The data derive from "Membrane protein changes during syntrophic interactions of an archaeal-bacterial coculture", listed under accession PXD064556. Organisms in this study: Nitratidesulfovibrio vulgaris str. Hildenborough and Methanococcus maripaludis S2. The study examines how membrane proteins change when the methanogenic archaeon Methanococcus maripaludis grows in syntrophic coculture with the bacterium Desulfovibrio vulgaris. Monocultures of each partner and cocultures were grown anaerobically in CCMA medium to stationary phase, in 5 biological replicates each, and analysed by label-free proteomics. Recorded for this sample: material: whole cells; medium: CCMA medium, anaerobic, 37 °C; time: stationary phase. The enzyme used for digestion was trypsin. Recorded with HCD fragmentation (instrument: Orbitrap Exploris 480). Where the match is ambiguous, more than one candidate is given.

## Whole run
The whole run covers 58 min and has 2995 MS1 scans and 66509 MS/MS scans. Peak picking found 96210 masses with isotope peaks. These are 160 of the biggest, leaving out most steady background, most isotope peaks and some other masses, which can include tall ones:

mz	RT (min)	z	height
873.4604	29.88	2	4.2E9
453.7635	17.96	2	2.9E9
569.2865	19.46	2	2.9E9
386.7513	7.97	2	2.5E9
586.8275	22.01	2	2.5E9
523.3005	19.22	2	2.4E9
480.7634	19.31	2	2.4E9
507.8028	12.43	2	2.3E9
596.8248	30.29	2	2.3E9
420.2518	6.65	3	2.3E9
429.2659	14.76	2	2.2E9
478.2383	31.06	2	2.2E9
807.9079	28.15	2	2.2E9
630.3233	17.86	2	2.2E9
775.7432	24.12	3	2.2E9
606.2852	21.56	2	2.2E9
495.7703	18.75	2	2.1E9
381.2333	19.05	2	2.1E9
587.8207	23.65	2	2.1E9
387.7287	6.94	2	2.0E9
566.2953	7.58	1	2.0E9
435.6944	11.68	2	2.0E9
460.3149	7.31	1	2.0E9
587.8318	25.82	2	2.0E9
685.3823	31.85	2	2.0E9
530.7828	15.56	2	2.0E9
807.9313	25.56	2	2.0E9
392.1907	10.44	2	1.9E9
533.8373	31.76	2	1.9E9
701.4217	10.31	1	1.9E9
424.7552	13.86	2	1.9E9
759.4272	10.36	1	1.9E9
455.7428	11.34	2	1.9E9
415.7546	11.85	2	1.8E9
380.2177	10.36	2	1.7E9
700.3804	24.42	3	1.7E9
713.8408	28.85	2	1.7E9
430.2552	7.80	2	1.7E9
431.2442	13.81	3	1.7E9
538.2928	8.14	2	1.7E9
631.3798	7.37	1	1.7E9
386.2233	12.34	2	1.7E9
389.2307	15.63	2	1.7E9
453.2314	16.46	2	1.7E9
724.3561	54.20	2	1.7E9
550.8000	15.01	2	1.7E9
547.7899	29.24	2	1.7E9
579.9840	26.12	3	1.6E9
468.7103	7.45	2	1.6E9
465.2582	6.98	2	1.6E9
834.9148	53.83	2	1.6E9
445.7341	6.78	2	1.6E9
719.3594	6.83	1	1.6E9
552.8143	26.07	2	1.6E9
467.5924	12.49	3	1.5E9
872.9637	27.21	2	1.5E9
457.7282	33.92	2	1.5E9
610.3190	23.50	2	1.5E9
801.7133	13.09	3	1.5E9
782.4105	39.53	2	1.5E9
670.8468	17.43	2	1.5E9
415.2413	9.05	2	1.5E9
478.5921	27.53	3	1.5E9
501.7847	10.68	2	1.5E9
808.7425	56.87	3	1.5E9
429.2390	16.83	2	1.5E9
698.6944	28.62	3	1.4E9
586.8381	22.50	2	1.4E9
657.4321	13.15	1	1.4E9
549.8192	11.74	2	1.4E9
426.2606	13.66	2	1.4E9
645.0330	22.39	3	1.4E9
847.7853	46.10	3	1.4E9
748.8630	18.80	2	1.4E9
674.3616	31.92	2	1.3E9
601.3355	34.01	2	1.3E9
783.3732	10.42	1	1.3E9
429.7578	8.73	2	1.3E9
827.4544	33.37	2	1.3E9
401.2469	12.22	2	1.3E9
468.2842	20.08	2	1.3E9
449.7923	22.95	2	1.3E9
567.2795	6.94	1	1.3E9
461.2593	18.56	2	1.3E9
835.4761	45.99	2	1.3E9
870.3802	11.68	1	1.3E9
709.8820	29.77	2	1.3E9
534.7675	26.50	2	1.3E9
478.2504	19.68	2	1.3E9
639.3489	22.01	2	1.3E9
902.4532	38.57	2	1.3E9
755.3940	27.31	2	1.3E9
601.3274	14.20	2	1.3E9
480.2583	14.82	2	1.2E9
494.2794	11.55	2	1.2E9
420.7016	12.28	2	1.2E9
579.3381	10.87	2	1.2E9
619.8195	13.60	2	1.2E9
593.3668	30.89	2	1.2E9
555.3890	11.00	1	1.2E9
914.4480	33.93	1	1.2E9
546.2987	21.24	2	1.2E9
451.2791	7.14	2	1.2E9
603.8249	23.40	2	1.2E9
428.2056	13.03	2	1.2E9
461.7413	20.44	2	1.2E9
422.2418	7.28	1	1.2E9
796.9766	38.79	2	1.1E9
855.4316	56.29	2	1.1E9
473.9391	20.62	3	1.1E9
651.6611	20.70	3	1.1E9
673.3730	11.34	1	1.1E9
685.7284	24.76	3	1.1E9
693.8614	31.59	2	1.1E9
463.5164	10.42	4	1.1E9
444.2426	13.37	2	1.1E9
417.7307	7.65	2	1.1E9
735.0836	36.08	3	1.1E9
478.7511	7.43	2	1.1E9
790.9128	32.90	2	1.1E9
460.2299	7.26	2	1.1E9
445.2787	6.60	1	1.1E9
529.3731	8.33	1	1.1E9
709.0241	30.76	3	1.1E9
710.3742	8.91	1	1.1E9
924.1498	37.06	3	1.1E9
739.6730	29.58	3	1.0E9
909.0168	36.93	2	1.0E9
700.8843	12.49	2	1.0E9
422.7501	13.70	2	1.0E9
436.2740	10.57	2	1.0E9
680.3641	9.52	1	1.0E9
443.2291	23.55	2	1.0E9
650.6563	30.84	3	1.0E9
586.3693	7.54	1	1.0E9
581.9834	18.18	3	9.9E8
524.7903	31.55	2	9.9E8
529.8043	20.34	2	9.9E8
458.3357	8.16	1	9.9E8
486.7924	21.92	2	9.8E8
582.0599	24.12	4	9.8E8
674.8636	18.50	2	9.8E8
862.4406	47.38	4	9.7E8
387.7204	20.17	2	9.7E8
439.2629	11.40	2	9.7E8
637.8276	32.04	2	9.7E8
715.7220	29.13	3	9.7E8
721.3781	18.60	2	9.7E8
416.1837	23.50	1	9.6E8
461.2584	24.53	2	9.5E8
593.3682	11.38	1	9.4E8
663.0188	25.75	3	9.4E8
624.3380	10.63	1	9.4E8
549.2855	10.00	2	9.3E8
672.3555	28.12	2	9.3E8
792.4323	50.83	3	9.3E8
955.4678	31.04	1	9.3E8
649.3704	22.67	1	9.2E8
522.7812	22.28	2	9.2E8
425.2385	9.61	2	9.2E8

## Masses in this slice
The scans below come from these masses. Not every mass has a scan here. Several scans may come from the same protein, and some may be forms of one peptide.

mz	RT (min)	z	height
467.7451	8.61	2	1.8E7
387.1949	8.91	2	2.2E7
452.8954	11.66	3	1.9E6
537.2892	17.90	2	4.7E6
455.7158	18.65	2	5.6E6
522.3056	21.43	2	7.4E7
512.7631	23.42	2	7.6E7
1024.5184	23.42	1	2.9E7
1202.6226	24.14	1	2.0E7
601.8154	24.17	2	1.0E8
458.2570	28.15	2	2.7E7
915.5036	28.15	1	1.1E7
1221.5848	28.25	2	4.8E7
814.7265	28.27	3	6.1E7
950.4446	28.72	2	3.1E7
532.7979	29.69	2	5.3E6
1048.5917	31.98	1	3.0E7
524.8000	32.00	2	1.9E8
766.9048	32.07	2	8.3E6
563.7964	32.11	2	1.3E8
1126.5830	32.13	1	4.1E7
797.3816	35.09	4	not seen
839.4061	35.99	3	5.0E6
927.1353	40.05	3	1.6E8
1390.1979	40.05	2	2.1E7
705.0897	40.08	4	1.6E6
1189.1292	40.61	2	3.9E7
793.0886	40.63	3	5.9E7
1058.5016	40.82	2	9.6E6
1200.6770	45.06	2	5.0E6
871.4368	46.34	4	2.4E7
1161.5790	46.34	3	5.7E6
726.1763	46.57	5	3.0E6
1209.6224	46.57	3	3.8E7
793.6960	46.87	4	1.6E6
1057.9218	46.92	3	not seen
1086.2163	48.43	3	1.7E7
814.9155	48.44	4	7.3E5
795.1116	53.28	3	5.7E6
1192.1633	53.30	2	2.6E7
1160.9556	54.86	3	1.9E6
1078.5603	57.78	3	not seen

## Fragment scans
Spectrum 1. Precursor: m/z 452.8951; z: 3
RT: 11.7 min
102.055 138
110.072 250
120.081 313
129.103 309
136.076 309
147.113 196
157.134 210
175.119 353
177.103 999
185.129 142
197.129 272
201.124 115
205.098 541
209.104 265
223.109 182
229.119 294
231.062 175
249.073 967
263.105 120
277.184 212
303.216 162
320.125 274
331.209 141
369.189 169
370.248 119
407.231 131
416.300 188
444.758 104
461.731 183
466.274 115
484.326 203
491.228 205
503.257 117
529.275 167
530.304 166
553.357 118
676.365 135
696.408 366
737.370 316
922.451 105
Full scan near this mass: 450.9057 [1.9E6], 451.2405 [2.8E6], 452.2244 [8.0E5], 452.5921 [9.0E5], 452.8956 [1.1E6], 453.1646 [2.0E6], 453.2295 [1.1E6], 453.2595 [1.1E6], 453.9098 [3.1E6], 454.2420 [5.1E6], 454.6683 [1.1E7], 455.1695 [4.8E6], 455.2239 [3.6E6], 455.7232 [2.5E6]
Peptide candidates: unknown

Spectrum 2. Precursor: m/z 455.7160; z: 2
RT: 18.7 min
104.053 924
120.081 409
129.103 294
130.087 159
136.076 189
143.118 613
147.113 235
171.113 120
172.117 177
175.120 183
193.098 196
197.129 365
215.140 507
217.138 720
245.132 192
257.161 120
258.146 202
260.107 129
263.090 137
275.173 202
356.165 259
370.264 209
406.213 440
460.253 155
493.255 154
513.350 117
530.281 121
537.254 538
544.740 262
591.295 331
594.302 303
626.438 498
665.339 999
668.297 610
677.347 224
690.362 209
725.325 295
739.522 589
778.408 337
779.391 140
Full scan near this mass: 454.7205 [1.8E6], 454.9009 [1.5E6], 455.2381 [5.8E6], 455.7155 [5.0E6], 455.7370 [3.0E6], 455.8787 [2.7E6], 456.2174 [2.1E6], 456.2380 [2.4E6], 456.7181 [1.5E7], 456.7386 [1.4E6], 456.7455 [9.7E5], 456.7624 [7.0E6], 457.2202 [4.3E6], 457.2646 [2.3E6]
Peptide candidates:
  EIMMMQK (99%)
Source protein: A-type ATP synthase subunit A (atpA, Q6LYE7, Methanococcus maripaludis)
Fragment ions: y1 147.113, y2 275.173, y3 406.213, y4 537.254, y5 668.297, y1-H2O 129.103, y1-NH3 130.087, y2-H2O 257.161, y2-NH3 258.146, b3-H2O 356.165, a2 215.140, imm(M) 104.053

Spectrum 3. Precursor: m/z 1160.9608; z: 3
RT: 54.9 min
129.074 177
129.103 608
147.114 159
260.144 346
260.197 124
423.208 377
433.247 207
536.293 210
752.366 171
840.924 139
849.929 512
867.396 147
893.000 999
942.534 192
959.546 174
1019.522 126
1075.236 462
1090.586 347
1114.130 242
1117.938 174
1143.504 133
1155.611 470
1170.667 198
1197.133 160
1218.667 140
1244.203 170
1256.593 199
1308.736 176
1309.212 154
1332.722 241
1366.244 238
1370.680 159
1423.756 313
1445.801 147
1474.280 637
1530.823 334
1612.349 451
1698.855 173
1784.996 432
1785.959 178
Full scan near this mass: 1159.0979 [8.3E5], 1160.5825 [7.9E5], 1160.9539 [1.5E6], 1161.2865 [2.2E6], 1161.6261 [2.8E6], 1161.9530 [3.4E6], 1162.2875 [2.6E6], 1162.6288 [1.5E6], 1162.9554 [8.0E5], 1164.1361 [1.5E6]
Peptide candidates:
  MKYLVEDEFVNTKVPEIINKMESELGALIK (90%)
Source protein: a variant or close relative of A-type ATP synthase subunit A (atpA, Q6LYE7, Methanococcus maripaludis)
Fragment ions: y1 147.114, y2 260.197, y9 959.546, y10 1090.586, y12 1332.722, y13 1445.801, y16 1784.996, y16++ 893.000, y17++ 942.534, y20++ 1114.130, y25++ 1423.756, b2 260.144, b3 423.208, b4 536.293, y1-H2O 129.103

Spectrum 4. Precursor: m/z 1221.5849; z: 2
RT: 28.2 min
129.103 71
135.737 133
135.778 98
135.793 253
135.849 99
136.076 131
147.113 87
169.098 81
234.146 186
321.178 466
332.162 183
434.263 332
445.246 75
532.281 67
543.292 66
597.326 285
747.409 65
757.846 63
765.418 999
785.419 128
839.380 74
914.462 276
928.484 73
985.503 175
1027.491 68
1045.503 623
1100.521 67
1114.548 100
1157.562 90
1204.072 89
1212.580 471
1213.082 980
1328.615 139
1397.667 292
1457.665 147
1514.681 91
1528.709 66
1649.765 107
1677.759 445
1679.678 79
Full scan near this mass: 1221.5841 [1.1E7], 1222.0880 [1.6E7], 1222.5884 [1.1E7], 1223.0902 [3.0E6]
Peptide candidates:
  EISGRLEEMPGEEGYPAYLSSK (99%)
Source protein: A-type ATP synthase subunit A (atpA, Q6LYE7, Methanococcus maripaludis)
Fragment ions: y1 147.113, y2 234.146, y3 321.178, y4 434.263, y5 597.326, y7 765.418, y8 928.484, y9 985.503, y10 1114.548, y13 1397.667, y14 1528.709, y20++ 1100.521, b5 543.292, b7 785.419, b8 914.462, b9 1045.503, b12 1328.615, b13 1457.665, b14 1514.681, b14++ 757.846, b15 1677.759, b15++ 839.380, y1-H2O 129.103, y7-H2O 747.409, b9-H2O 1027.491, a15 1649.765, p-H2O++ 1212.580, p-NH3++ 1213.082, int(PA) 169.098, int(YPA) 332.162, int(PAYL) 445.246, int(PAYLS) 532.281, imm(Y) 136.076

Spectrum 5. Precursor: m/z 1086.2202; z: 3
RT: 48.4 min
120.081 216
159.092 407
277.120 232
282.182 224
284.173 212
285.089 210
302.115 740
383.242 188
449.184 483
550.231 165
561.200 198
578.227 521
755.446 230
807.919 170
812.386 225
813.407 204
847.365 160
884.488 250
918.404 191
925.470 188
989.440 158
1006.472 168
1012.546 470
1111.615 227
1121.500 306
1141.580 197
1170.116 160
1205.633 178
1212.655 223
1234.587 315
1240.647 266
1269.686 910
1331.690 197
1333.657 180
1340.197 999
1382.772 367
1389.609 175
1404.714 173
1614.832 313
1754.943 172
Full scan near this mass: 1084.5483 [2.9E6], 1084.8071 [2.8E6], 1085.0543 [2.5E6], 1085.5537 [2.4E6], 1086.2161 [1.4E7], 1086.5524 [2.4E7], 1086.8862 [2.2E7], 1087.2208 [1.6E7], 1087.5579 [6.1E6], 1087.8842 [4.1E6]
Peptide candidates:
  WDFEPTAAAGDEVITGDVIGTVQETASIVHK (90%)
Source protein: A-type ATP synthase subunit A (atpA, Q6LYE7, Methanococcus maripaludis)
Fragment ions: y2 284.173, y3 383.242, y7 755.446, y8 884.488, y9 1012.546, y10 1111.615, y11 1212.655, y12 1269.686, y13 1382.772, y17 1754.943, y23++ 1170.116, y24++ 1205.633, y27++ 1340.197, y28++ 1404.714, b2 302.115, b3 449.184, b4 578.227, b7 847.365, b8 918.404, b9 989.440, b13 1389.609, y27-NH3++ 1331.690, a4 550.231, int(FE) 277.120, imm(F) 120.081, imm(W) 159.092

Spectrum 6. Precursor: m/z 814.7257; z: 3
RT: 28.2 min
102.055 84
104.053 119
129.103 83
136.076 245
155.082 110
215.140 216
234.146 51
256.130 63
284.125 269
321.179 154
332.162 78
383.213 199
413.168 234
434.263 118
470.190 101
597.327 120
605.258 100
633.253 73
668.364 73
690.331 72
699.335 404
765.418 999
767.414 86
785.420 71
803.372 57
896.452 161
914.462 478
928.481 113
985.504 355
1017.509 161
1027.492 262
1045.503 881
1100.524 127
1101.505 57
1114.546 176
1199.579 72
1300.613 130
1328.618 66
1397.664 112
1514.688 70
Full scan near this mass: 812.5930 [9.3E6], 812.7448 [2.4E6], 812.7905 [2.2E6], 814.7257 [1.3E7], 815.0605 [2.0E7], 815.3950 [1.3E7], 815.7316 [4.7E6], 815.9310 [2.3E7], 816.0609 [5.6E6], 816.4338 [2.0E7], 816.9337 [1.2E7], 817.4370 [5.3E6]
Same neutral mass as scan 4, in a different charge state and at about the same time. Recurring here: scan 4's y4, y5, y7, y8, y9, y10, y13 and y20++.
Peptide candidates:
  EISGRLEEMPGEEGYPAYLSSK (99%)
Source protein: A-type ATP synthase subunit A (atpA, Q6LYE7, Methanococcus maripaludis)
Fragment ions: y2 234.146, y3 321.179, y4 434.263, y5 597.327, y6 668.364, y7 765.418, y7++ 383.213, y8 928.481, y9 985.504, y10 1114.546, y12 1300.613, y13 1397.664, y13++ 699.335, y20++ 1100.524, b7 785.420, b8 914.462, b9 1045.503, b11 1199.579, b12 1328.618, b14 1514.688, y1-H2O 129.103, y13-H2O++ 690.331, b7-H2O 767.414, b8-H2O 896.452, b9-H2O 1027.492, a1 102.055, a2 215.140, a9 1017.509, int(PG) 155.082, int(PGE) 284.125, int(YPA) 332.162, int(PGEE) 413.168, int(PGEEG) 470.190, int(PGEEGY) 633.253, imm(M) 104.053, imm(Y) 136.076

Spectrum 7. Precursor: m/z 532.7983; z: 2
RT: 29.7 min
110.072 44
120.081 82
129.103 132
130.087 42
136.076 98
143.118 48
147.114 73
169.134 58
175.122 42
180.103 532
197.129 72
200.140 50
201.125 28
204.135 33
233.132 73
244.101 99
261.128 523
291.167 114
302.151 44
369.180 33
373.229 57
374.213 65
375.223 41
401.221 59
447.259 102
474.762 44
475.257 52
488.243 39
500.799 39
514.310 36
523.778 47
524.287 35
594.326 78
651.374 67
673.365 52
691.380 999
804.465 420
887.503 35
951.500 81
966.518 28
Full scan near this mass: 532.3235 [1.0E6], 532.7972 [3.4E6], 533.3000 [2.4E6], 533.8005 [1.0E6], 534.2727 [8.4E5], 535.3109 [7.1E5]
Peptide candidates:
  IM[+15.9949]IPFGVSGK (99%)
Source protein: A-type ATP synthase subunit A (atpA, Q6LYE7, Methanococcus maripaludis)
Fragment ions: y1 147.114, y2 204.135, y3 291.167, y5 447.259, y6 594.326, y7 691.380, y8 804.465, y9 951.500, b2 261.128, b3 374.213, y1-H2O 129.103, y1-NH3 130.087, y7-H2O 673.365, y9-CH4SO 887.503, b2-CH4SO 197.129, a2 233.132, p-CH4SO++ 500.799, p-NH3++ 524.287, int(PFG) 302.151, int(PFGV) 401.221, imm(F) 120.081

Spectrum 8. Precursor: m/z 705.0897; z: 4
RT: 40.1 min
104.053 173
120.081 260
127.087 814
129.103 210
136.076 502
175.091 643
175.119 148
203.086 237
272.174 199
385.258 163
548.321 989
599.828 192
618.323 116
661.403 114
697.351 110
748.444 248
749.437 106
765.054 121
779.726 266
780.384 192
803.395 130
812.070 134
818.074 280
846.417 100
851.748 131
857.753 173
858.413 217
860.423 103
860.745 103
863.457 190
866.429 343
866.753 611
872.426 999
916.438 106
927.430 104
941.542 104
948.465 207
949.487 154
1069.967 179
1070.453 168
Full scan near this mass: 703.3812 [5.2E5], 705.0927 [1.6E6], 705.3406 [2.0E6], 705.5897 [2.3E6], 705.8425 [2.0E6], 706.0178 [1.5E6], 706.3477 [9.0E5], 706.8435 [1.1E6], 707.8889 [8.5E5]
Peptide candidates:
  AMYDGIQRPLNEIENATDSIYIPR and a calcium ion in place of two protons (+37.947 Da), position not fixed by the fragments (40%)
Source protein: A-type ATP synthase subunit A (atpA, Q6LYE7, Methanococcus maripaludis), if the peptide is right
Fragment ions: y1 175.119, y2 272.174, y3 385.258, y4 548.321, y5 661.403, y6 748.444, y7 863.457, y21+++ 818.074, y22+++ 872.426, b2 203.086, b9 1070.453, b16++ 927.430, b19-H2O++ 1069.967, a2 175.091, imm(M) 104.053, imm(Y) 136.076

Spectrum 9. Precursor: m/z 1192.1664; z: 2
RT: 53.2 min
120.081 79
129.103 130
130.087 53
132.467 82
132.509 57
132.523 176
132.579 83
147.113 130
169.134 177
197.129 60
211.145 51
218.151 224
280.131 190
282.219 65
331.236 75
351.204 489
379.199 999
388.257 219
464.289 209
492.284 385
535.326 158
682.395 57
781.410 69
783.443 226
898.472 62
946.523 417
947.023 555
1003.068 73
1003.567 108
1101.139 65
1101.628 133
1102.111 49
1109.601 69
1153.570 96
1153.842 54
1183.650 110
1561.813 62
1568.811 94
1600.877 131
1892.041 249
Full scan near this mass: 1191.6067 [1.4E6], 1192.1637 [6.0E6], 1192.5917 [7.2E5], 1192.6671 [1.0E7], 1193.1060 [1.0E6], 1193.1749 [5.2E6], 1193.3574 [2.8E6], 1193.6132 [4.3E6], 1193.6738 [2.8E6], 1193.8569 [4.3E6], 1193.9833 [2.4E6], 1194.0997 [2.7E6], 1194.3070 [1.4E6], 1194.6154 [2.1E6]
Peptide candidates:
  [-17.0265]-QAPVIPLITGQRVEDTFFGLAK (99%)
Source protein: A-type ATP synthase subunit A (atpA, Q6LYE7, Methanococcus maripaludis)
Fragment ions: y1 147.113, y2 218.151, y3 331.236, y4 388.257, y5 535.326, y6 682.395, y7 783.443, y8 898.472, y14 1568.811, y17 1892.041, y17++ 946.523, y18++ 1003.068, b3 280.131, b4 379.199, b5 492.284, b11 1101.628, b15 1600.877, y1-H2O 129.103, y1-NH3 130.087, a4 351.204, a5 464.289, p-NH3++ 1183.650, int(PV-CO) 169.134, int(PV) 197.129, int(IP) 211.145, imm(F) 120.081, y17++ M+1 947.023, y18++ M+1 1003.567

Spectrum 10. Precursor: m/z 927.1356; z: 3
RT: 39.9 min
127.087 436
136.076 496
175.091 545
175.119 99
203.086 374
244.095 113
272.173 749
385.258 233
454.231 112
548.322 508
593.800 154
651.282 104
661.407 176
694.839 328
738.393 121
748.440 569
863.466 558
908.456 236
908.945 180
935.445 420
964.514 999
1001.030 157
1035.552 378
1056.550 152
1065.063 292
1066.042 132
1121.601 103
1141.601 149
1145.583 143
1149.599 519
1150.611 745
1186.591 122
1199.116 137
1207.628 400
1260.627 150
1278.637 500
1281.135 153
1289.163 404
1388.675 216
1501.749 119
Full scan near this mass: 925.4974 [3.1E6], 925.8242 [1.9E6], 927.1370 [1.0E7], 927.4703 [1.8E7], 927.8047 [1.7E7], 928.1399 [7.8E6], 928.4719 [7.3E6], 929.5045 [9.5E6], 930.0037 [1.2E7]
Peptide candidates:
  AMYDGIQRPLNEIENATDSIYIPR (99%)
Source protein: A-type ATP synthase subunit A (atpA, Q6LYE7, Methanococcus maripaludis)
Fragment ions: y1 175.119, y2 272.173, y3 385.258, y4 548.322, y5 661.407, y6 748.440, y7 863.466, y8 964.514, y9 1035.552, y10 1149.599, y11 1278.637, y17++ 1001.030, y18++ 1065.063, y19++ 1121.601, y21++ 1207.628, y22++ 1289.163, b2 203.086, b6 651.282, b8 935.445, b10 1145.583, b12 1388.675, b12++ 694.839, b13 1501.749, y11-H2O 1260.627, y18-NH3++ 1056.550, y20-NH3++ 1141.601, y21-NH3++ 1199.116, a2 175.091, int(NE) 244.095, int(PLNE) 454.231, imm(Y) 136.076

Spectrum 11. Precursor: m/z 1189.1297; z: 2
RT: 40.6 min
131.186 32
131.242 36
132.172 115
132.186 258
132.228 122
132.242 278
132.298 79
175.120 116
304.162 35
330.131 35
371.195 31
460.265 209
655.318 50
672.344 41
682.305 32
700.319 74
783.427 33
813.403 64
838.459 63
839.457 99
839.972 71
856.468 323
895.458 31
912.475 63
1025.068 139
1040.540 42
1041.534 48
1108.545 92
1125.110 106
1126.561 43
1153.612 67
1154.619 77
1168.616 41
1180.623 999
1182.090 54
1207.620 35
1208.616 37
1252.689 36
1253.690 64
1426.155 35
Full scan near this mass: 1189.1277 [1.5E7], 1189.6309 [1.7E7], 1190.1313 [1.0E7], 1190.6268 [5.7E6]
Peptide candidates:
  EAELQEIVQLVGPDALPDRER (99%)
Source protein: A-type ATP synthase subunit A (atpA, Q6LYE7, Methanococcus maripaludis)
Fragment ions: y1 175.120, y2 304.162, y3 460.265, y5 672.344, y7 856.468, b3 330.131, b6 700.319, b7 813.403, b8 912.475, b9 1040.540, b10 1153.612, b11 1252.689, y5-NH3 655.318, y7-H2O 838.459, y10-NH3 1108.545, y11-NH3 1207.620, b6-H2O 682.305, p-NH3++ 1180.623, int(ELQ) 371.195, b10 M+1 1154.619, y11-NH3 M+1 1208.616

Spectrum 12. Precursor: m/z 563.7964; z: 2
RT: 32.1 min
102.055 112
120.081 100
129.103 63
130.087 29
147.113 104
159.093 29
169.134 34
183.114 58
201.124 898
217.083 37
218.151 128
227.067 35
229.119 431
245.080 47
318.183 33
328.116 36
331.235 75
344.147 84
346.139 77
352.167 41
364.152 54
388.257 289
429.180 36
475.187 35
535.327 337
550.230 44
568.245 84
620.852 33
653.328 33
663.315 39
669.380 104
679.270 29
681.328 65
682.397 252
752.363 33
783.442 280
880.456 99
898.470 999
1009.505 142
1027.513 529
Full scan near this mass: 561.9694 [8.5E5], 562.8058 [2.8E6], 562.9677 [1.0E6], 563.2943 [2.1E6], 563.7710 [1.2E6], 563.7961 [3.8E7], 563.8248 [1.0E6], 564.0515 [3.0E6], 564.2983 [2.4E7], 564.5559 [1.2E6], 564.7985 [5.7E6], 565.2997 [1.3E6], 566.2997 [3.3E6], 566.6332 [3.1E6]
Relative to scan 9, this peptide measures about 1256.74 Da lighter. Shared peaks include that scan's y1, y2, y3, y4, y5, y6, y7 and y8.
Peptide candidates:
  VEDTFFGLAK (99%)
Source protein: A-type ATP synthase subunit A (atpA, Q6LYE7, Methanococcus maripaludis)
Fragment ions: y1 147.113, y2 218.151, y3 331.235, y4 388.257, y5 535.327, y6 682.397, y7 783.442, y8 898.470, y9 1027.513, b2 229.119, b3 344.147, y1-H2O 129.103, y1-NH3 130.087, y8-H2O 880.456, y9-H2O 1009.505, a2 201.124, int(DT) 217.083, int(ED-H2O) 227.067, int(ED) 245.080, int(FGL) 318.183, int(DTF-H2O) 346.139, int(FFG) 352.167, int(DTF) 364.152, imm(E) 102.055, imm(F) 120.081

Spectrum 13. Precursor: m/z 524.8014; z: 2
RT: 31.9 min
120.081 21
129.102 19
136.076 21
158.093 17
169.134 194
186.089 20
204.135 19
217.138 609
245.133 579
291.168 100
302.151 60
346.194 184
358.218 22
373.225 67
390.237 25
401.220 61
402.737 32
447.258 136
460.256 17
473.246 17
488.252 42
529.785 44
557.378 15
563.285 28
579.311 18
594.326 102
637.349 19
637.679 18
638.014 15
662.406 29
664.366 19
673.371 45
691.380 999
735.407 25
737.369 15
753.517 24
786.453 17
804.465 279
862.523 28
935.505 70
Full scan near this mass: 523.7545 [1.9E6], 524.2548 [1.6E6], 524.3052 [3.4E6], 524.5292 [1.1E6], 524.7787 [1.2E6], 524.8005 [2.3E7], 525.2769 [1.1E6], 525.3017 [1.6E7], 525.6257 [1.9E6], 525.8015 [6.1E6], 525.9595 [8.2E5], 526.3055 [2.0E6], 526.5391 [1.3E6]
Against scan 7, the neutral mass is about 15.99 Da lighter. The peaks in common include that scan's y2, y3, y5, y6, y7 and y8. Shifted by that mass: that scan's b2 to 245.133, b3 to 358.218, y9 to 935.505.
Peptide candidates:
  IMIPFGVSGK (99%)
Source protein: A-type ATP synthase subunit A (atpA, Q6LYE7, Methanococcus maripaludis)
Fragment ions: y2 204.135, y3 291.168, y4 390.237, y5 447.258, y6 594.326, y7 691.380, y7++ 346.194, y8 804.465, y8++ 402.737, y9 935.505, b2 245.133, b3 358.218, y1-H2O 129.102, y7-H2O 673.371, y8-H2O 786.453, a2 217.138, int(PFG) 302.151, int(PFGV) 401.220, int(PFGVS) 488.252, imm(F) 120.081

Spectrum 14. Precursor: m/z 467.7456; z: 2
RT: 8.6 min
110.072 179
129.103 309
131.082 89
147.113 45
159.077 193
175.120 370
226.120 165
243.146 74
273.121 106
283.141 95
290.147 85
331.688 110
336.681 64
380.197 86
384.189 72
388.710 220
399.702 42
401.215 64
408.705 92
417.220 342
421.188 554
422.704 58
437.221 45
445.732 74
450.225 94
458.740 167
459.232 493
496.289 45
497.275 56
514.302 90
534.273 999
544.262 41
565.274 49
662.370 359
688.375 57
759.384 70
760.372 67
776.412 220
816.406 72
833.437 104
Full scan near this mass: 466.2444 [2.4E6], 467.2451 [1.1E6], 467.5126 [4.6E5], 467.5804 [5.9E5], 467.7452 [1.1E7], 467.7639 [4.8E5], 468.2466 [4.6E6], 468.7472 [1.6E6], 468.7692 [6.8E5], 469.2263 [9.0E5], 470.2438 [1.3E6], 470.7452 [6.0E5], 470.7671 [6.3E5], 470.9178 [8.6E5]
Peptide candidates:
  TGNKLMDR (99%)
Source protein: A-type ATP synthase subunit A (atpA, Q6LYE7, Methanococcus maripaludis)
Fragment ions: y1 175.120, y2 290.147, y3 421.188, y4 534.273, y5 662.370, y5++ 331.688, y6 776.412, y6++ 388.710, y7 833.437, y7++ 417.220, b2 159.077, b3 273.121, b4 401.215, b5 514.302, b7 760.372, y6-NH3 759.384, y6-NH3++ 380.197, y7-NH3 816.406, y7-NH3++ 408.705, b4-NH3 384.189, b5-H2O 496.289, b5-NH3 497.275, a2 131.082, p-H2O++ 458.740, p-NH3++ 459.232, int(NK) 243.146

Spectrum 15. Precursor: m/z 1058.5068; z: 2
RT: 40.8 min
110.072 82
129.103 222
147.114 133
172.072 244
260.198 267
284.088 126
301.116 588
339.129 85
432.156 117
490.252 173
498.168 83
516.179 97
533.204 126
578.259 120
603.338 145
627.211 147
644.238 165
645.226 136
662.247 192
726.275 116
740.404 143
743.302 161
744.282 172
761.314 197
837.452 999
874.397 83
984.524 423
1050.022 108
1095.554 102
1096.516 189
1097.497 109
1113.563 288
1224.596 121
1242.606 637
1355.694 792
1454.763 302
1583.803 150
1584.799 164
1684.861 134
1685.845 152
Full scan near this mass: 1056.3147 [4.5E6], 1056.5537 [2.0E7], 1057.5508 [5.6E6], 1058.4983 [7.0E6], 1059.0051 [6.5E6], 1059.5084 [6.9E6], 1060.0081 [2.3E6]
Peptide candidates:
  GNEMTEVIEEFPHLDDIK (99%)
Source protein: A-type ATP synthase subunit A (atpA, Q6LYE7, Methanococcus maripaludis)
Fragment ions: y1 147.114, y2 260.198, y4 490.252, y5 603.338, y6 740.404, y7 837.452, y8 984.524, y9 1113.563, y10 1242.606, y11 1355.694, y12 1454.763, y13 1583.803, y14 1684.861, b2 172.072, b3 301.116, b4 432.156, b5 533.204, b6 662.247, b7 761.314, b8 874.397, y1-H2O 129.103, y9-H2O 1095.554, y10-H2O 1224.596, b3-NH3 284.088, b5-NH3 516.179, b6-H2O 644.238, b6-NH3 645.226, b7-H2O 743.302, int(PHLDD) 578.259, imm(H) 110.072, y13 M+1 1584.799

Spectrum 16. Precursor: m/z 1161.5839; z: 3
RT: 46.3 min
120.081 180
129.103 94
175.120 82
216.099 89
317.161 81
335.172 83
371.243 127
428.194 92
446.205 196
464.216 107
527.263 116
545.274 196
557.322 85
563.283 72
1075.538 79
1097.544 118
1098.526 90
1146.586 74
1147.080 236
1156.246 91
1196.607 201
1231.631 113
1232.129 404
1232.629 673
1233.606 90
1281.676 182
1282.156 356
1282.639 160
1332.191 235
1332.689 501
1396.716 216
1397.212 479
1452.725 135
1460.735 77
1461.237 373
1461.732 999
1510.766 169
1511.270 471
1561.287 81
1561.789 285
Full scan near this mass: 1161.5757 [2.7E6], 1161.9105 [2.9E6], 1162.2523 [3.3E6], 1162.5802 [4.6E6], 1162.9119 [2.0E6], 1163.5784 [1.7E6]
Peptide candidates:
  AGSFTVEETVAVVETAEGEKEIMMMQKWPVR (90%)
Source protein: A-type ATP synthase subunit A (atpA, Q6LYE7, Methanococcus maripaludis)
Fragment ions: y1 175.120, y3 371.243, y4 557.322, y8 1075.538, y21++ 1231.631, y25++ 1460.735, b3 216.099, b5 464.216, b6 563.283, b5-H2O 446.205, b6-H2O 545.274, imm(F) 120.081

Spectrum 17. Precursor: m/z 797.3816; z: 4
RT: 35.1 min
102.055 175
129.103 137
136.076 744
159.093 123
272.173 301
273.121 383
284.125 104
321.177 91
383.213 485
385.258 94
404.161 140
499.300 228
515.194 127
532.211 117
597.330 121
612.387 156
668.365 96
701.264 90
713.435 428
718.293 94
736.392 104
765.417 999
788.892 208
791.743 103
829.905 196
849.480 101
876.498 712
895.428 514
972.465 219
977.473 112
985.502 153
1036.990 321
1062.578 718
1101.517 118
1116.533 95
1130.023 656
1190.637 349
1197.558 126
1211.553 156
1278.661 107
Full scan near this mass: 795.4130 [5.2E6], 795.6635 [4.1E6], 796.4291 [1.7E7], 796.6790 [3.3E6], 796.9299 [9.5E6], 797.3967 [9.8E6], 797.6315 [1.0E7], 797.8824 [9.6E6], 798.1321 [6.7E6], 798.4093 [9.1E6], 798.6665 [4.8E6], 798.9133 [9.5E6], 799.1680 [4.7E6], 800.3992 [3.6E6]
Relative to scan 6, this peptide measures about 744.34 Da heavier. Shared peaks include that scan's y3, y5, y6, y7, y7++ and y9.
Peptide candidates:
  WAEAMREISGRLEEMPGEEGYPAYLSSK (90%)
Source protein: A-type ATP synthase subunit A (atpA, Q6LYE7, Methanococcus maripaludis)
Fragment ions: y3 321.177, y5 597.330, y6 668.365, y7 765.417, y7++ 383.213, y9 985.502, b14++ 829.905, b15++ 895.428, b17++ 972.465, b18++ 1036.990, b19++ 1101.517, b20++ 1130.023, b21++ 1211.553, y1-H2O 129.103, int(PGE) 284.125, imm(E) 102.055, imm(Y) 136.076, imm(W) 159.093
Likely also present: TGNMQWYTINLPR/2 at m/z 797.40, with y2 272.173, b3 273.121, y3 385.258, b4 404.161, y4 499.300, y5 612.387, y6 713.435, y7 876.498, y8 1062.578, y9 1190.637

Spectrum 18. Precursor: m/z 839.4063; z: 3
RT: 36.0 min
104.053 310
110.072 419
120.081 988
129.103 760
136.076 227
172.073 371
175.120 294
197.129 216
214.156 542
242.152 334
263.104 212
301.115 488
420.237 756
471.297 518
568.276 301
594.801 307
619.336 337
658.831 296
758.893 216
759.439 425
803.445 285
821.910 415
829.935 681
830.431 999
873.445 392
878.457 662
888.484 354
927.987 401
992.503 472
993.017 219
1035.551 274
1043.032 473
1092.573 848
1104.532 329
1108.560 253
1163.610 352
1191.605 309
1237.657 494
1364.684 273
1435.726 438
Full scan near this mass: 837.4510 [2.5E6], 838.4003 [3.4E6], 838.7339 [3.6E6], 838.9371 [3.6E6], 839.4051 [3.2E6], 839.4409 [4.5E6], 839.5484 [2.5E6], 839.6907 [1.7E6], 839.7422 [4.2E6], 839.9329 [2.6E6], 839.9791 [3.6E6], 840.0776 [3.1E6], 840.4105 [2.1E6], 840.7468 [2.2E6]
Relative to scan 15, this peptide measures about 400.20 Da heavier. Shared peaks include scan 15's b2 and b3. Moved by the same mass: scan 15's y7 to 1237.657 (y11 here).
Peptide candidates:
  GNEMTEVIEEFPHLDDIKTGNK (90%)
Source protein: A-type ATP synthase subunit A (atpA, Q6LYE7, Methanococcus maripaludis)
Fragment ions: y11 1237.657, y11++ 619.336, y14++ 821.910, y15++ 878.457, y16++ 927.987, y17++ 992.503, y18++ 1043.032, y19++ 1108.560, b2 172.073, b3 301.115, y1-H2O 129.103, imm(M) 104.053, imm(H) 110.072, imm(F) 120.081
Likely also present: QIASNAGFEGSIVVER/2 at m/z 838.94, with y1 175.120, b2 242.152, y7 759.439, y8 888.484, y9 1035.551, y10 1092.573, y11 1163.610, y13 1364.684, y14 1435.726

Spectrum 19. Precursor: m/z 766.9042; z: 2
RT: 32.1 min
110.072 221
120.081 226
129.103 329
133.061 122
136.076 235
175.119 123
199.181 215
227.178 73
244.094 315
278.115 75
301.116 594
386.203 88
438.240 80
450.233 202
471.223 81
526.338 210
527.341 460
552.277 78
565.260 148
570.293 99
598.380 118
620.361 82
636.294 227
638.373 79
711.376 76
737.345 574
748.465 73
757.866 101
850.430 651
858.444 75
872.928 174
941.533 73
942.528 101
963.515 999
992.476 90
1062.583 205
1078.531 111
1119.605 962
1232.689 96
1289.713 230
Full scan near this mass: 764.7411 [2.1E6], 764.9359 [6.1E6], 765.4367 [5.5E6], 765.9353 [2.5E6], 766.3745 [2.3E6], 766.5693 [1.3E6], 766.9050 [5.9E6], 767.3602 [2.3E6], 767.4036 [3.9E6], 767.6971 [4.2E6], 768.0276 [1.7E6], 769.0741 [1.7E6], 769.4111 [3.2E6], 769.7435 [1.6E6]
Peptide candidates:
  DQGLGVLLTADSTSR (99%)
Source protein: A-type ATP synthase subunit A (atpA, Q6LYE7, Methanococcus maripaludis)
Fragment ions: y1 175.119, y4 450.233, y5 565.260, y6 636.294, y7 737.345, y8 850.430, y9 963.515, y10 1062.583, y11 1119.605, y12 1232.689, y13 1289.713, b2 244.094, b3 301.116, b5 471.223, b6 570.293, b6-H2O 552.277, int(LL-CO) 199.181, int(LL) 227.178

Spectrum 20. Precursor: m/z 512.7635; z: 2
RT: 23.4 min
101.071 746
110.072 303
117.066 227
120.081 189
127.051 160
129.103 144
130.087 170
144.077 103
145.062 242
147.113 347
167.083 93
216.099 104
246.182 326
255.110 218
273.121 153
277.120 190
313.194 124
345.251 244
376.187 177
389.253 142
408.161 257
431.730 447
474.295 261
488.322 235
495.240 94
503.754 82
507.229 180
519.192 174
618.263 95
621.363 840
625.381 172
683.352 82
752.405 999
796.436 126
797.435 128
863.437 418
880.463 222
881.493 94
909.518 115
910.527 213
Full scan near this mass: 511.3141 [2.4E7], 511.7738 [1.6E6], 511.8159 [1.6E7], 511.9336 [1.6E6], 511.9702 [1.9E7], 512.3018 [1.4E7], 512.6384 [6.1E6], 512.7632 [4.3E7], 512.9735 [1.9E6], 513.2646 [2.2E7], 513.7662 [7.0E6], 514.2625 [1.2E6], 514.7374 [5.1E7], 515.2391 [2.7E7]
Peptide candidates:
  GSQMFEVVK (99%)
Source protein: A-type ATP synthase subunit A (atpA, Q6LYE7, Methanococcus maripaludis)
Fragment ions: y1 147.113, y2 246.182, y3 345.251, y4 474.295, y5 621.363, y6 752.405, y7 880.463, b2 145.062, b3 273.121, y1-H2O 129.103, y1-NH3 130.087, y7-NH3 863.437, y7-H2O++ 431.730, b2-H2O 127.051, b3-H2O 255.110, a2 117.066, p-H2O++ 503.754, int(FE) 277.120, int(FEV) 376.187, int(MFE) 408.161, int(MFEV) 507.229, imm(Q) 101.071, imm(F) 120.081
Likely also present: TNDRPVLLHVLTR/3 at m/z 511.97, with b2 216.099, y3 389.253, y4 488.322, y5 625.381, b6 683.352, b7 796.436, b8 909.518

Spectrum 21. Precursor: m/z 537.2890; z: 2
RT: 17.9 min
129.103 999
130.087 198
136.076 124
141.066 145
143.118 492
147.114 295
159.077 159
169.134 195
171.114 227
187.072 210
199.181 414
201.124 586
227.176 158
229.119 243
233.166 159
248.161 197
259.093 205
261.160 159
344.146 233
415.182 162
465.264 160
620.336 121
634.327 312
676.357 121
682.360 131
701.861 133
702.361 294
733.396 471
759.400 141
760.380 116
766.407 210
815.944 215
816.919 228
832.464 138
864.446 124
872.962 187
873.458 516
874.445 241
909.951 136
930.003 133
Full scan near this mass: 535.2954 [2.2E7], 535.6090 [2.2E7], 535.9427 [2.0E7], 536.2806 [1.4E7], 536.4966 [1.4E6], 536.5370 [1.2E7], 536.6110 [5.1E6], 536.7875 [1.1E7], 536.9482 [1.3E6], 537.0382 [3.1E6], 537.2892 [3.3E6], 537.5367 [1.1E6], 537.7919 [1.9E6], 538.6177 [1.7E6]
Peptide candidates:
  SGPVVVAEGMK (99%)
Source protein: A-type ATP synthase subunit A (atpA, Q6LYE7, Methanococcus maripaludis)
Fragment ions: y1 147.114, y6 634.327, y7 733.396, y8 832.464, y9++ 465.264, y1-H2O 129.103, y1-NH3 130.087

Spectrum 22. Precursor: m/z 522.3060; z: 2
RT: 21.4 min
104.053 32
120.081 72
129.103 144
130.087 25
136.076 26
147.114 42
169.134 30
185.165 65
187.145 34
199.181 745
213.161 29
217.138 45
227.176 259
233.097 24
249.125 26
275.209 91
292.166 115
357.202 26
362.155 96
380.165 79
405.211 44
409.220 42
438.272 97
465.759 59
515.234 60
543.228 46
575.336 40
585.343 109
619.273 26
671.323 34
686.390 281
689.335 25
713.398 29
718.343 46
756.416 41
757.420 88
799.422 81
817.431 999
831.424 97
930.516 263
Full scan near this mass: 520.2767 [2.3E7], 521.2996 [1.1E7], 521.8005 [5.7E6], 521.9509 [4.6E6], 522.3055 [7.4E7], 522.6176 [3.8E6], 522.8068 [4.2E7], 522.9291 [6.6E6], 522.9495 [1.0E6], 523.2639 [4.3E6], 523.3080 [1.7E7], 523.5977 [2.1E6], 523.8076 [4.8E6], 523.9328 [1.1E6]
Peptide candidates:
  IIMTFYKK (99%)
Source protein: A-type ATP synthase subunit A (atpA, Q6LYE7, Methanococcus maripaludis)
Fragment ions: y1 147.114, y2 275.209, y3 438.272, y4 585.343, y5 686.390, y6 817.431, y6++ 409.220, y7 930.516, y7++ 465.759, b2 227.176, y1-H2O 129.103, y1-NH3 130.087, y6-H2O 799.422, a2 199.181, int(MT) 233.097, int(TF) 249.125, int(YK) 292.166, int(MTF-H2O) 362.155, int(MTF) 380.165, int(MTFY) 543.228, imm(M) 104.053, imm(F) 120.081, imm(Y) 136.076

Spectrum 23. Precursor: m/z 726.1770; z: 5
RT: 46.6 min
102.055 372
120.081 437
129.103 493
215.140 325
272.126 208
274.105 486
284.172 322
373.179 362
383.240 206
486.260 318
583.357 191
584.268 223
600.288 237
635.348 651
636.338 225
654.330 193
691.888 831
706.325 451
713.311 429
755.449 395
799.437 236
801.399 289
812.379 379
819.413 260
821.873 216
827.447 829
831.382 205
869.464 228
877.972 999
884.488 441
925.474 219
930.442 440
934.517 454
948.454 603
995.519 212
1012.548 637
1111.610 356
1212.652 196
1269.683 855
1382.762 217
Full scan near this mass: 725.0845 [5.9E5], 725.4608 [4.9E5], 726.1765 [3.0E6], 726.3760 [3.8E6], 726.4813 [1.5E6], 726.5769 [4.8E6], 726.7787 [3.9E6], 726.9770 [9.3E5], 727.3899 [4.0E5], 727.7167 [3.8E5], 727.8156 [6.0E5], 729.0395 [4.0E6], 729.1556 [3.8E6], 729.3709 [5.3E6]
Compared with scan 5, this peptide measures about 370.21 Da heavier. The peaks in common include that scan's y3, y7, y8, y9, y10, y11, y12 and y13. Moved by the same mass: that scan's b3 to 819.413 (b6 here), b4 to 948.454 (b7 here).
Peptide candidates:
  EIKWDFEPTAAAGDEVITGDVIGTVQETASIVHK (90%)
Source protein: A-type ATP synthase subunit A (atpA, Q6LYE7, Methanococcus maripaludis)
Fragment ions: y2 284.172, y3 383.240, y5 583.357, y7 755.449, y8 884.488, y9 1012.548, y10 1111.610, y11 1212.652, y12 1269.683, y12++ 635.348, y13 1382.762, y13++ 691.888, y16++ 827.447, y17++ 877.972, y18++ 934.517, b6 819.413, b7 948.454, y1-H2O 129.103, y9-NH3 995.519, y17-NH3++ 869.464, b5-H2O 654.330, b6-H2O 801.399, b7-H2O 930.442, b10-H2O++ 600.288, b15-H2O++ 821.873, a1 102.055, a2 215.140, int(GDV) 272.126, int(TGD) 274.105, imm(F) 120.081

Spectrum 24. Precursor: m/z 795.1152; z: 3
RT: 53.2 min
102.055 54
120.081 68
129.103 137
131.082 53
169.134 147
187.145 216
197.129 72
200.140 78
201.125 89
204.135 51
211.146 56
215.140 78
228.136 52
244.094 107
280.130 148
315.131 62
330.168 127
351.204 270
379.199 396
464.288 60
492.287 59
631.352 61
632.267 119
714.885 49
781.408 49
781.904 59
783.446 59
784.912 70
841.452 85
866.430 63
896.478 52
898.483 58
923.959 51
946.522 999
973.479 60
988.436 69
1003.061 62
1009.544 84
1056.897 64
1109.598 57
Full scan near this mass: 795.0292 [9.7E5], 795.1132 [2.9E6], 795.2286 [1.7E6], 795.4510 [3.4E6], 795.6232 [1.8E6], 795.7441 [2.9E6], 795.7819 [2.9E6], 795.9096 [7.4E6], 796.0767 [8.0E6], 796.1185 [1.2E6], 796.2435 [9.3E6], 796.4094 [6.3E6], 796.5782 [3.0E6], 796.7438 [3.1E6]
Same neutral mass as scan 9, at another charge and at about the same time. Recurring here: scan 9's b3, b4, b5, y7, y17++ and y18++.
Peptide candidates:
  [-17.0265]-QAPVIPLITGQRVEDTFFGLAK (90%)
Source protein: A-type ATP synthase subunit A (atpA, Q6LYE7, Methanococcus maripaludis)
Fragment ions: y7 783.446, y14++ 784.912, y15++ 841.452, y17++ 946.522, y18++ 1003.061, b3 280.130, b4 379.199, b5 492.287, y1-H2O 129.103, y2-H2O 200.140, y2-NH3 201.125, a4 351.204, a5 464.288, int(PV-CO) 169.134, int(IT-CO) 187.145, int(PV) 197.129, int(IP) 211.146, int(IT) 215.140, imm(E) 102.055, imm(F) 120.081

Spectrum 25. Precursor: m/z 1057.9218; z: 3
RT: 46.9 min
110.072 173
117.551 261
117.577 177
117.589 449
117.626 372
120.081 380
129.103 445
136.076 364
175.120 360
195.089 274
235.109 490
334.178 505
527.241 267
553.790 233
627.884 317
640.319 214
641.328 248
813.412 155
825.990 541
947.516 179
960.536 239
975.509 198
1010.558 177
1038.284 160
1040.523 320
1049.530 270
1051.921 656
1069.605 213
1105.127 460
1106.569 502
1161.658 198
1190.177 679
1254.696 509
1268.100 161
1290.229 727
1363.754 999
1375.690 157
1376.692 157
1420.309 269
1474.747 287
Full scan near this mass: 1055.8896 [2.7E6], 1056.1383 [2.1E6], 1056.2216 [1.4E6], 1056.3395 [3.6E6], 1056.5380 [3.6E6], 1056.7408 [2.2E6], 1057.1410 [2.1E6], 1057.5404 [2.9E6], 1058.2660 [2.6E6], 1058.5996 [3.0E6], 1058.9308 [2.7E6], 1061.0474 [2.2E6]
Compared with scan 11, the neutral mass is about 794.50 Da heavier. Recurring here: scan 11's b7, b9 and y1.
Peptide candidates:
  EAELQEIVQLVGPDALPDRERVILEIAR (60%)
Source protein: A-type ATP synthase subunit A (atpA, Q6LYE7, Methanococcus maripaludis), if the peptide is right
Fragment ions: y1 175.120, y10++ 627.884, y14++ 825.990, y17++ 960.536, b7 813.412, b9 1040.523, p-H2O+++ 1051.921

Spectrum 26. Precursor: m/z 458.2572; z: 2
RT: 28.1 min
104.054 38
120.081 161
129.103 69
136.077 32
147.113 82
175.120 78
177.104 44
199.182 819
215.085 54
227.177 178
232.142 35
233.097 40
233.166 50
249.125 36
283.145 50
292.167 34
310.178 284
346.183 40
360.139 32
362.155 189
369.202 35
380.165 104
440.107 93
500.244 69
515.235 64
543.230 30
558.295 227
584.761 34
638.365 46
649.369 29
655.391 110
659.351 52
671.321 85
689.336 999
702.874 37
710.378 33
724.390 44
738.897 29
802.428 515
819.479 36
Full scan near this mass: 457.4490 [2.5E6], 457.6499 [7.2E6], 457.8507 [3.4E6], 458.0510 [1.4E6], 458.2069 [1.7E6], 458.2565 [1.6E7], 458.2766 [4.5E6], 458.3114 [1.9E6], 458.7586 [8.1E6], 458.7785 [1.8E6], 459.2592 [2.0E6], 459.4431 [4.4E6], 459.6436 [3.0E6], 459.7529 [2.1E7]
Against scan 22, this peptide measures about 128.10 Da lighter. Recurring here: that scan's b2 and y1. Shifted by that mass: scan 22's y3 to 310.178 (y2 here), y5 to 558.295 (y4 here), y6 to 689.336 (y5 here), y7 to 802.428 (y6 here).
Peptide candidates:
  IIMTFYK (95%)
Source protein: A-type ATP synthase subunit A (atpA, Q6LYE7, Methanococcus maripaludis)
Fragment ions: y1 147.113, y2 310.178, y4 558.295, y5 689.336, y6 802.428, b2 227.177, y1-H2O 129.103, y2-H2O 292.167, y5-H2O 671.321, a2 199.182, int(MT-H2O) 215.085, int(MT) 233.097, int(TF) 249.125, int(IMT) 346.183, int(MTF-H2O) 362.155, int(MTF) 380.165, int(MTFY) 543.230, imm(M) 104.054, imm(F) 120.081, imm(Y) 136.077

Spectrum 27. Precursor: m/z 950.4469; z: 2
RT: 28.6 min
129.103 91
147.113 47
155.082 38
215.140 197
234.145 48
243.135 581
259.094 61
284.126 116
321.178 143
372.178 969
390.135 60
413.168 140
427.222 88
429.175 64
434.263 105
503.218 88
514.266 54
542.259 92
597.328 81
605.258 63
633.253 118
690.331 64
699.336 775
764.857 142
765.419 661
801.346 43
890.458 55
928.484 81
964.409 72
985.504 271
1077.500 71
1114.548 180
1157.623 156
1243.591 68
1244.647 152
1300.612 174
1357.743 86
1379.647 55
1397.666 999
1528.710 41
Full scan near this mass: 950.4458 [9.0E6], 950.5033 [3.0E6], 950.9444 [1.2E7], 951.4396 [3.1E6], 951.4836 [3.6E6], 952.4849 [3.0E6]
Relative to scan 4, this peptide measures about 542.28 Da lighter. Shared peaks include that scan's y4, y5, y7, y8, y9, y10, y13 and y14. Moved by the same mass: that scan's b8 to 372.178 (b3 here), b9 to 503.218 (b4 here).
Peptide candidates:
  LEEMPGEEGYPAYLSSK (99%)
Source protein: A-type ATP synthase subunit A (atpA, Q6LYE7, Methanococcus maripaludis)
Fragment ions: y1 147.113, y2 234.145, y3 321.178, y4 434.263, y5 597.328, y7 765.419, y8 928.484, y9 985.504, y10 1114.548, y11 1243.591, y12 1300.612, y13 1397.666, y13++ 699.336, y14 1528.710, y14++ 764.857, b2 243.135, b3 372.178, b4 503.218, y1-H2O 129.103, y13-H2O 1379.647, y13-H2O++ 690.331, a2 215.140, int(PG) 155.082, int(EE) 259.094, int(PGE) 284.126, int(EEM) 390.135, int(PGEE) 413.168, int(PGEEGY) 633.253

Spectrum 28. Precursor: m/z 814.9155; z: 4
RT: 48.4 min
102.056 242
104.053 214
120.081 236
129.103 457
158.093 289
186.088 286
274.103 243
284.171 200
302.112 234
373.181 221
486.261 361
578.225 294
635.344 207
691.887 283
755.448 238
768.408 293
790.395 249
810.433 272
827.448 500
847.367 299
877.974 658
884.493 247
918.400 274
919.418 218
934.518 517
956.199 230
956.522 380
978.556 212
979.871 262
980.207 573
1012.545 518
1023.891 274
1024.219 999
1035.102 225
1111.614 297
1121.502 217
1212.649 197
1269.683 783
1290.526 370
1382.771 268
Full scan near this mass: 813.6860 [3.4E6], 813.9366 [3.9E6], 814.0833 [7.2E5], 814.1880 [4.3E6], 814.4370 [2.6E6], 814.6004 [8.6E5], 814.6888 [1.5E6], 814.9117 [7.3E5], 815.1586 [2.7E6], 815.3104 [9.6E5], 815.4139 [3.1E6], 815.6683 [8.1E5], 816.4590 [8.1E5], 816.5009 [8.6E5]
The same neutral mass as scan 5, at another charge and at about the same time. Shared peaks include that scan's y2, y7, y8, y9, y10, y11, y12 and y13.
Peptide candidates:
  WDFEPTAAAGDEVITGDVIGTVQETASIVHK (99%)
Source protein: A-type ATP synthase subunit A (atpA, Q6LYE7, Methanococcus maripaludis)
Fragment ions: y2 284.171, y7 755.448, y8 884.493, y9 1012.545, y10 1111.614, y11 1212.649, y12 1269.683, y12++ 635.344, y13 1382.771, y13++ 691.887, y16++ 827.448, y17++ 877.974, y18++ 934.518, b2 302.112, b4 578.225, b7 847.367, b8 918.400, b12 1290.526, y1-H2O 129.103, int(TGD) 274.103, imm(E) 102.056, imm(F) 120.081

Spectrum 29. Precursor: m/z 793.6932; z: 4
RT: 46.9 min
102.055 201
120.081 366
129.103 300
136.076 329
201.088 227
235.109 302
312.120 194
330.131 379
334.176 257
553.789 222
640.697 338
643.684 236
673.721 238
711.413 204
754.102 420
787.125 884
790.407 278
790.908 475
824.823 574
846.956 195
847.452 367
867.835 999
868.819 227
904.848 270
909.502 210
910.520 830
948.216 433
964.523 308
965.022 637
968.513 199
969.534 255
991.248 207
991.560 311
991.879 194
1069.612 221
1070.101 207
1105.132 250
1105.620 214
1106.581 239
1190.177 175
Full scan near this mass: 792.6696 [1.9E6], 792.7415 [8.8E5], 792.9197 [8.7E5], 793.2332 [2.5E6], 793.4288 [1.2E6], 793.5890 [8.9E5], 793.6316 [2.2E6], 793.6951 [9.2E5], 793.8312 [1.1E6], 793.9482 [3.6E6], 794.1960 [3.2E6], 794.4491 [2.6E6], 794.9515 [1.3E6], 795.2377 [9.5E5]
Peptide candidates:
  EAELQEIVQLVGPDALPDRERVILEIAR (90%)
Source protein: A-type ATP synthase subunit A (atpA, Q6LYE7, Methanococcus maripaludis)
Fragment ions: y17+++ 640.697, y18+++ 673.721, y19+++ 711.413, y20+++ 754.102, y21+++ 787.125, y22+++ 824.823, y23+++ 867.835, y24+++ 910.520, y25+++ 948.216, b2 201.088, b3 330.131, b3-H2O 312.120, a1 102.055

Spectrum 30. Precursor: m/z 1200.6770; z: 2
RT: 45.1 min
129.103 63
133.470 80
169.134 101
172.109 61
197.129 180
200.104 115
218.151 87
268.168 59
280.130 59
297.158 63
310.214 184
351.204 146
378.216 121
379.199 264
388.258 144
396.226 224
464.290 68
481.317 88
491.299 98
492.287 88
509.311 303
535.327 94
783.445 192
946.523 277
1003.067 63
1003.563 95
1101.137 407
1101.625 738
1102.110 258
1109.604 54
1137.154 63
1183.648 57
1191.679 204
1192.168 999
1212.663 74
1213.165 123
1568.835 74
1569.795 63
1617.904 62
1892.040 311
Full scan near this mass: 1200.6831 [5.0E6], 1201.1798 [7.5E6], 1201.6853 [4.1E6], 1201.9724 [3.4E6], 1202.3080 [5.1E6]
Relative to scan 24, this peptide measures about 17.02 Da heavier. Recurring here: that scan's y7, y17++ and y18++. Shifted by that mass: scan 24's b4 to 396.226, b5 to 509.311.
Peptide candidates:
  QAPVIPLITGQRVEDTFFGLAK (90%)
Source protein: A-type ATP synthase subunit A (atpA, Q6LYE7, Methanococcus maripaludis)
Fragment ions: y2 218.151, y4 388.258, y5 535.327, y7 783.445, y17 1892.040, y17++ 946.523, y18++ 1003.067, y20++ 1101.137, b2 200.104, b3 297.158, b4 396.226, b5 509.311, b15 1617.904, y1-H2O 129.103, b3-NH3 280.130, b4-H2O 378.216, b4-NH3 379.199, b5-H2O 491.299, b5-NH3 492.287, a2 172.109, a5 481.317, p-H2O++ 1191.679, p-NH3++ 1192.168, int(PV-CO) 169.134, int(PV) 197.129, int(APV) 268.168, int(PVI) 310.214, y18++ M+1 1003.563

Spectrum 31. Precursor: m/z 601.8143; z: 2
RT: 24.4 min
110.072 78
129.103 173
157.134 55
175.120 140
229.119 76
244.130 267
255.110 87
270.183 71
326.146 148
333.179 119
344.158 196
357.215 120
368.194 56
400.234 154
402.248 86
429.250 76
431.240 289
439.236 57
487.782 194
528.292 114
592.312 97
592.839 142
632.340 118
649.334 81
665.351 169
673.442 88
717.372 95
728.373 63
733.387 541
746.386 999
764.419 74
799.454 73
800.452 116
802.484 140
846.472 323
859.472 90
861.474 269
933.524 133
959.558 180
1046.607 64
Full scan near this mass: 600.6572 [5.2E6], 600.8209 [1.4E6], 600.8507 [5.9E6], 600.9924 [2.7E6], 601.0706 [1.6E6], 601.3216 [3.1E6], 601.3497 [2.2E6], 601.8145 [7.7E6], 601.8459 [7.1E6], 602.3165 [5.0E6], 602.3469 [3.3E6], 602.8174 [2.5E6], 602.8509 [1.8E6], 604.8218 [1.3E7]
Peptide candidates:
  GGASAIPGPFGSGK (90%)
Source protein: A-type ATP synthase subunit A (atpA, Q6LYE7, Methanococcus maripaludis)
Fragment ions: y6 592.312, y7 649.334, y8 746.386, y9 859.472, b5 344.158, y1-H2O 129.103, y8-H2O 728.373, b4-H2O 255.110, b5-H2O 326.146, b6-H2O 439.236

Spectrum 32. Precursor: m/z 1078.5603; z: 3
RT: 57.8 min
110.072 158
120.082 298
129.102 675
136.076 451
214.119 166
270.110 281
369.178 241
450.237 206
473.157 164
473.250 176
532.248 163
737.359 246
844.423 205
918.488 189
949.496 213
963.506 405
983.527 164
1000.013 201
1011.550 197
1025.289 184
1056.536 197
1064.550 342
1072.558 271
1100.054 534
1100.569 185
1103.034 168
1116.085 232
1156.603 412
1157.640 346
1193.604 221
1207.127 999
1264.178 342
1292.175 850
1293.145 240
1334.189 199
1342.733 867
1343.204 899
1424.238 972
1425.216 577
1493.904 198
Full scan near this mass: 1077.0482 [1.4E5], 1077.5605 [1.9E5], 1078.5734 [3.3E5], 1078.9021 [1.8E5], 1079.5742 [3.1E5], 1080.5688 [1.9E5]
Peptide candidates:
  EASVYTGITIAEYFRDQGLGVLLTADSTSR (90%)
Source protein: A-type ATP synthase subunit A (atpA, Q6LYE7, Methanococcus maripaludis)
Fragment ions: y4 450.237, y7++ 369.178, y9 963.506, y17++ 918.488, y18++ 1000.013, y19++ 1064.550, y20++ 1100.054, y21++ 1156.603, y22++ 1207.127, y24++ 1292.175, y26++ 1424.238, y9-H2O++ 473.250, y25-NH3++ 1334.189, b3-H2O 270.110, b5-H2O 532.248, p-H2O+++ 1072.558, imm(F) 120.082, imm(Y) 136.076

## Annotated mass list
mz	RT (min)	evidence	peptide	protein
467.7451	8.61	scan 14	TGNKLMDR	atpA
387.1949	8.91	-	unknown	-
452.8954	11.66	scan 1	unknown	-
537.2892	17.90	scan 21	SGPVVVAEGMK	atpA
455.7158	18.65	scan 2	EIMMMQK	atpA
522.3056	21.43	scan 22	IIMTFYKK	atpA
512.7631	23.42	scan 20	GSQMFEVVK	atpA
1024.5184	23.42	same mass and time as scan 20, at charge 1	GSQMFEVVK	atpA
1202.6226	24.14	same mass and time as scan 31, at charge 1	GGASAIPGPFGSGK	atpA
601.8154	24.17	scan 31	GGASAIPGPFGSGK	atpA
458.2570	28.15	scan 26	IIMTFYK	atpA
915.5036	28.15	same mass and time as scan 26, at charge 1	IIMTFYK	atpA
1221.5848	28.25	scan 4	EISGRLEEMPGEEGYPAYLSSK	atpA
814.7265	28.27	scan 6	EISGRLEEMPGEEGYPAYLSSK	atpA
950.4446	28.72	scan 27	LEEMPGEEGYPAYLSSK	atpA
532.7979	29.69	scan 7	IM[+15.9949]IPFGVSGK	atpA
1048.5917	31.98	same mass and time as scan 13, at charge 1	IMIPFGVSGK	atpA
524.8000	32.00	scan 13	IMIPFGVSGK	atpA
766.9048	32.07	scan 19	DQGLGVLLTADSTSR	atpA
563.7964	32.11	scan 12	VEDTFFGLAK	atpA
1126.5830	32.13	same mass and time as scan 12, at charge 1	VEDTFFGLAK	atpA
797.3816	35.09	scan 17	WAEAMREISGRLEEMPGEEGYPAYLSSK	atpA
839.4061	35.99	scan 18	GNEMTEVIEEFPHLDDIKTGNK	atpA
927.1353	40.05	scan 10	AMYDGIQRPLNEIENATDSIYIPR	atpA
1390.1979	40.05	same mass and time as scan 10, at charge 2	AMYDGIQRPLNEIENATDSIYIPR	atpA
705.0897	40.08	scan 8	AMYDGIQRPLNEIENATDSIYIPR, carrying a calcium ion in place of two protons (+37.947 Da) at an undetermined site (only a guess)	atpA, if the peptide is right
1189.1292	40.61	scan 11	EAELQEIVQLVGPDALPDRER	atpA
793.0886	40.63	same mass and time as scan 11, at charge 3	EAELQEIVQLVGPDALPDRER	atpA
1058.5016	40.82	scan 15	GNEMTEVIEEFPHLDDIK	atpA
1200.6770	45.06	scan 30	QAPVIPLITGQRVEDTFFGLAK	atpA
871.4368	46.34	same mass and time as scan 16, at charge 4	AGSFTVEETVAVVETAEGEKEIMMMQKWPVR	atpA
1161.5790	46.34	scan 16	AGSFTVEETVAVVETAEGEKEIMMMQKWPVR	atpA
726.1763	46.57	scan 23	EIKWDFEPTAAAGDEVITGDVIGTVQETASIVHK	atpA
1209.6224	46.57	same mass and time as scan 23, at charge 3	EIKWDFEPTAAAGDEVITGDVIGTVQETASIVHK	atpA
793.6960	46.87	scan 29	EAELQEIVQLVGPDALPDRERVILEIAR	atpA
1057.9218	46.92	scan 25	EAELQEIVQLVGPDALPDRERVILEIAR (uncertain)	atpA, if the peptide is right
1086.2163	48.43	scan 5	WDFEPTAAAGDEVITGDVIGTVQETASIVHK	atpA
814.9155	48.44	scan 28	WDFEPTAAAGDEVITGDVIGTVQETASIVHK	atpA
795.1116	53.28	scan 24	[-17.0265]-QAPVIPLITGQRVEDTFFGLAK	atpA
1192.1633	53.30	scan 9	[-17.0265]-QAPVIPLITGQRVEDTFFGLAK	atpA
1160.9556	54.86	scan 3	MKYLVEDEFVNTKVPEIINKMESELGALIK	a variant or close relative of atpA
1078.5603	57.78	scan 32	EASVYTGITIAEYFRDQGLGVLLTADSTSR	atpA

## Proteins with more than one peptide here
- Scans 2, 3, 4, 5, 6, 7, 9, 10, 11, 12, 13, 14, 15, 16, 17, 18, 19, 20, 21, 22, 23, 24, 26, 27, 28, 29, 30, 31 and 32: 24 peptides of A-type ATP synthase subunit A (atpA, Q6LYE7, Methanococcus maripaludis) or of its close relatives. Scans 8 and 25 may belong here too.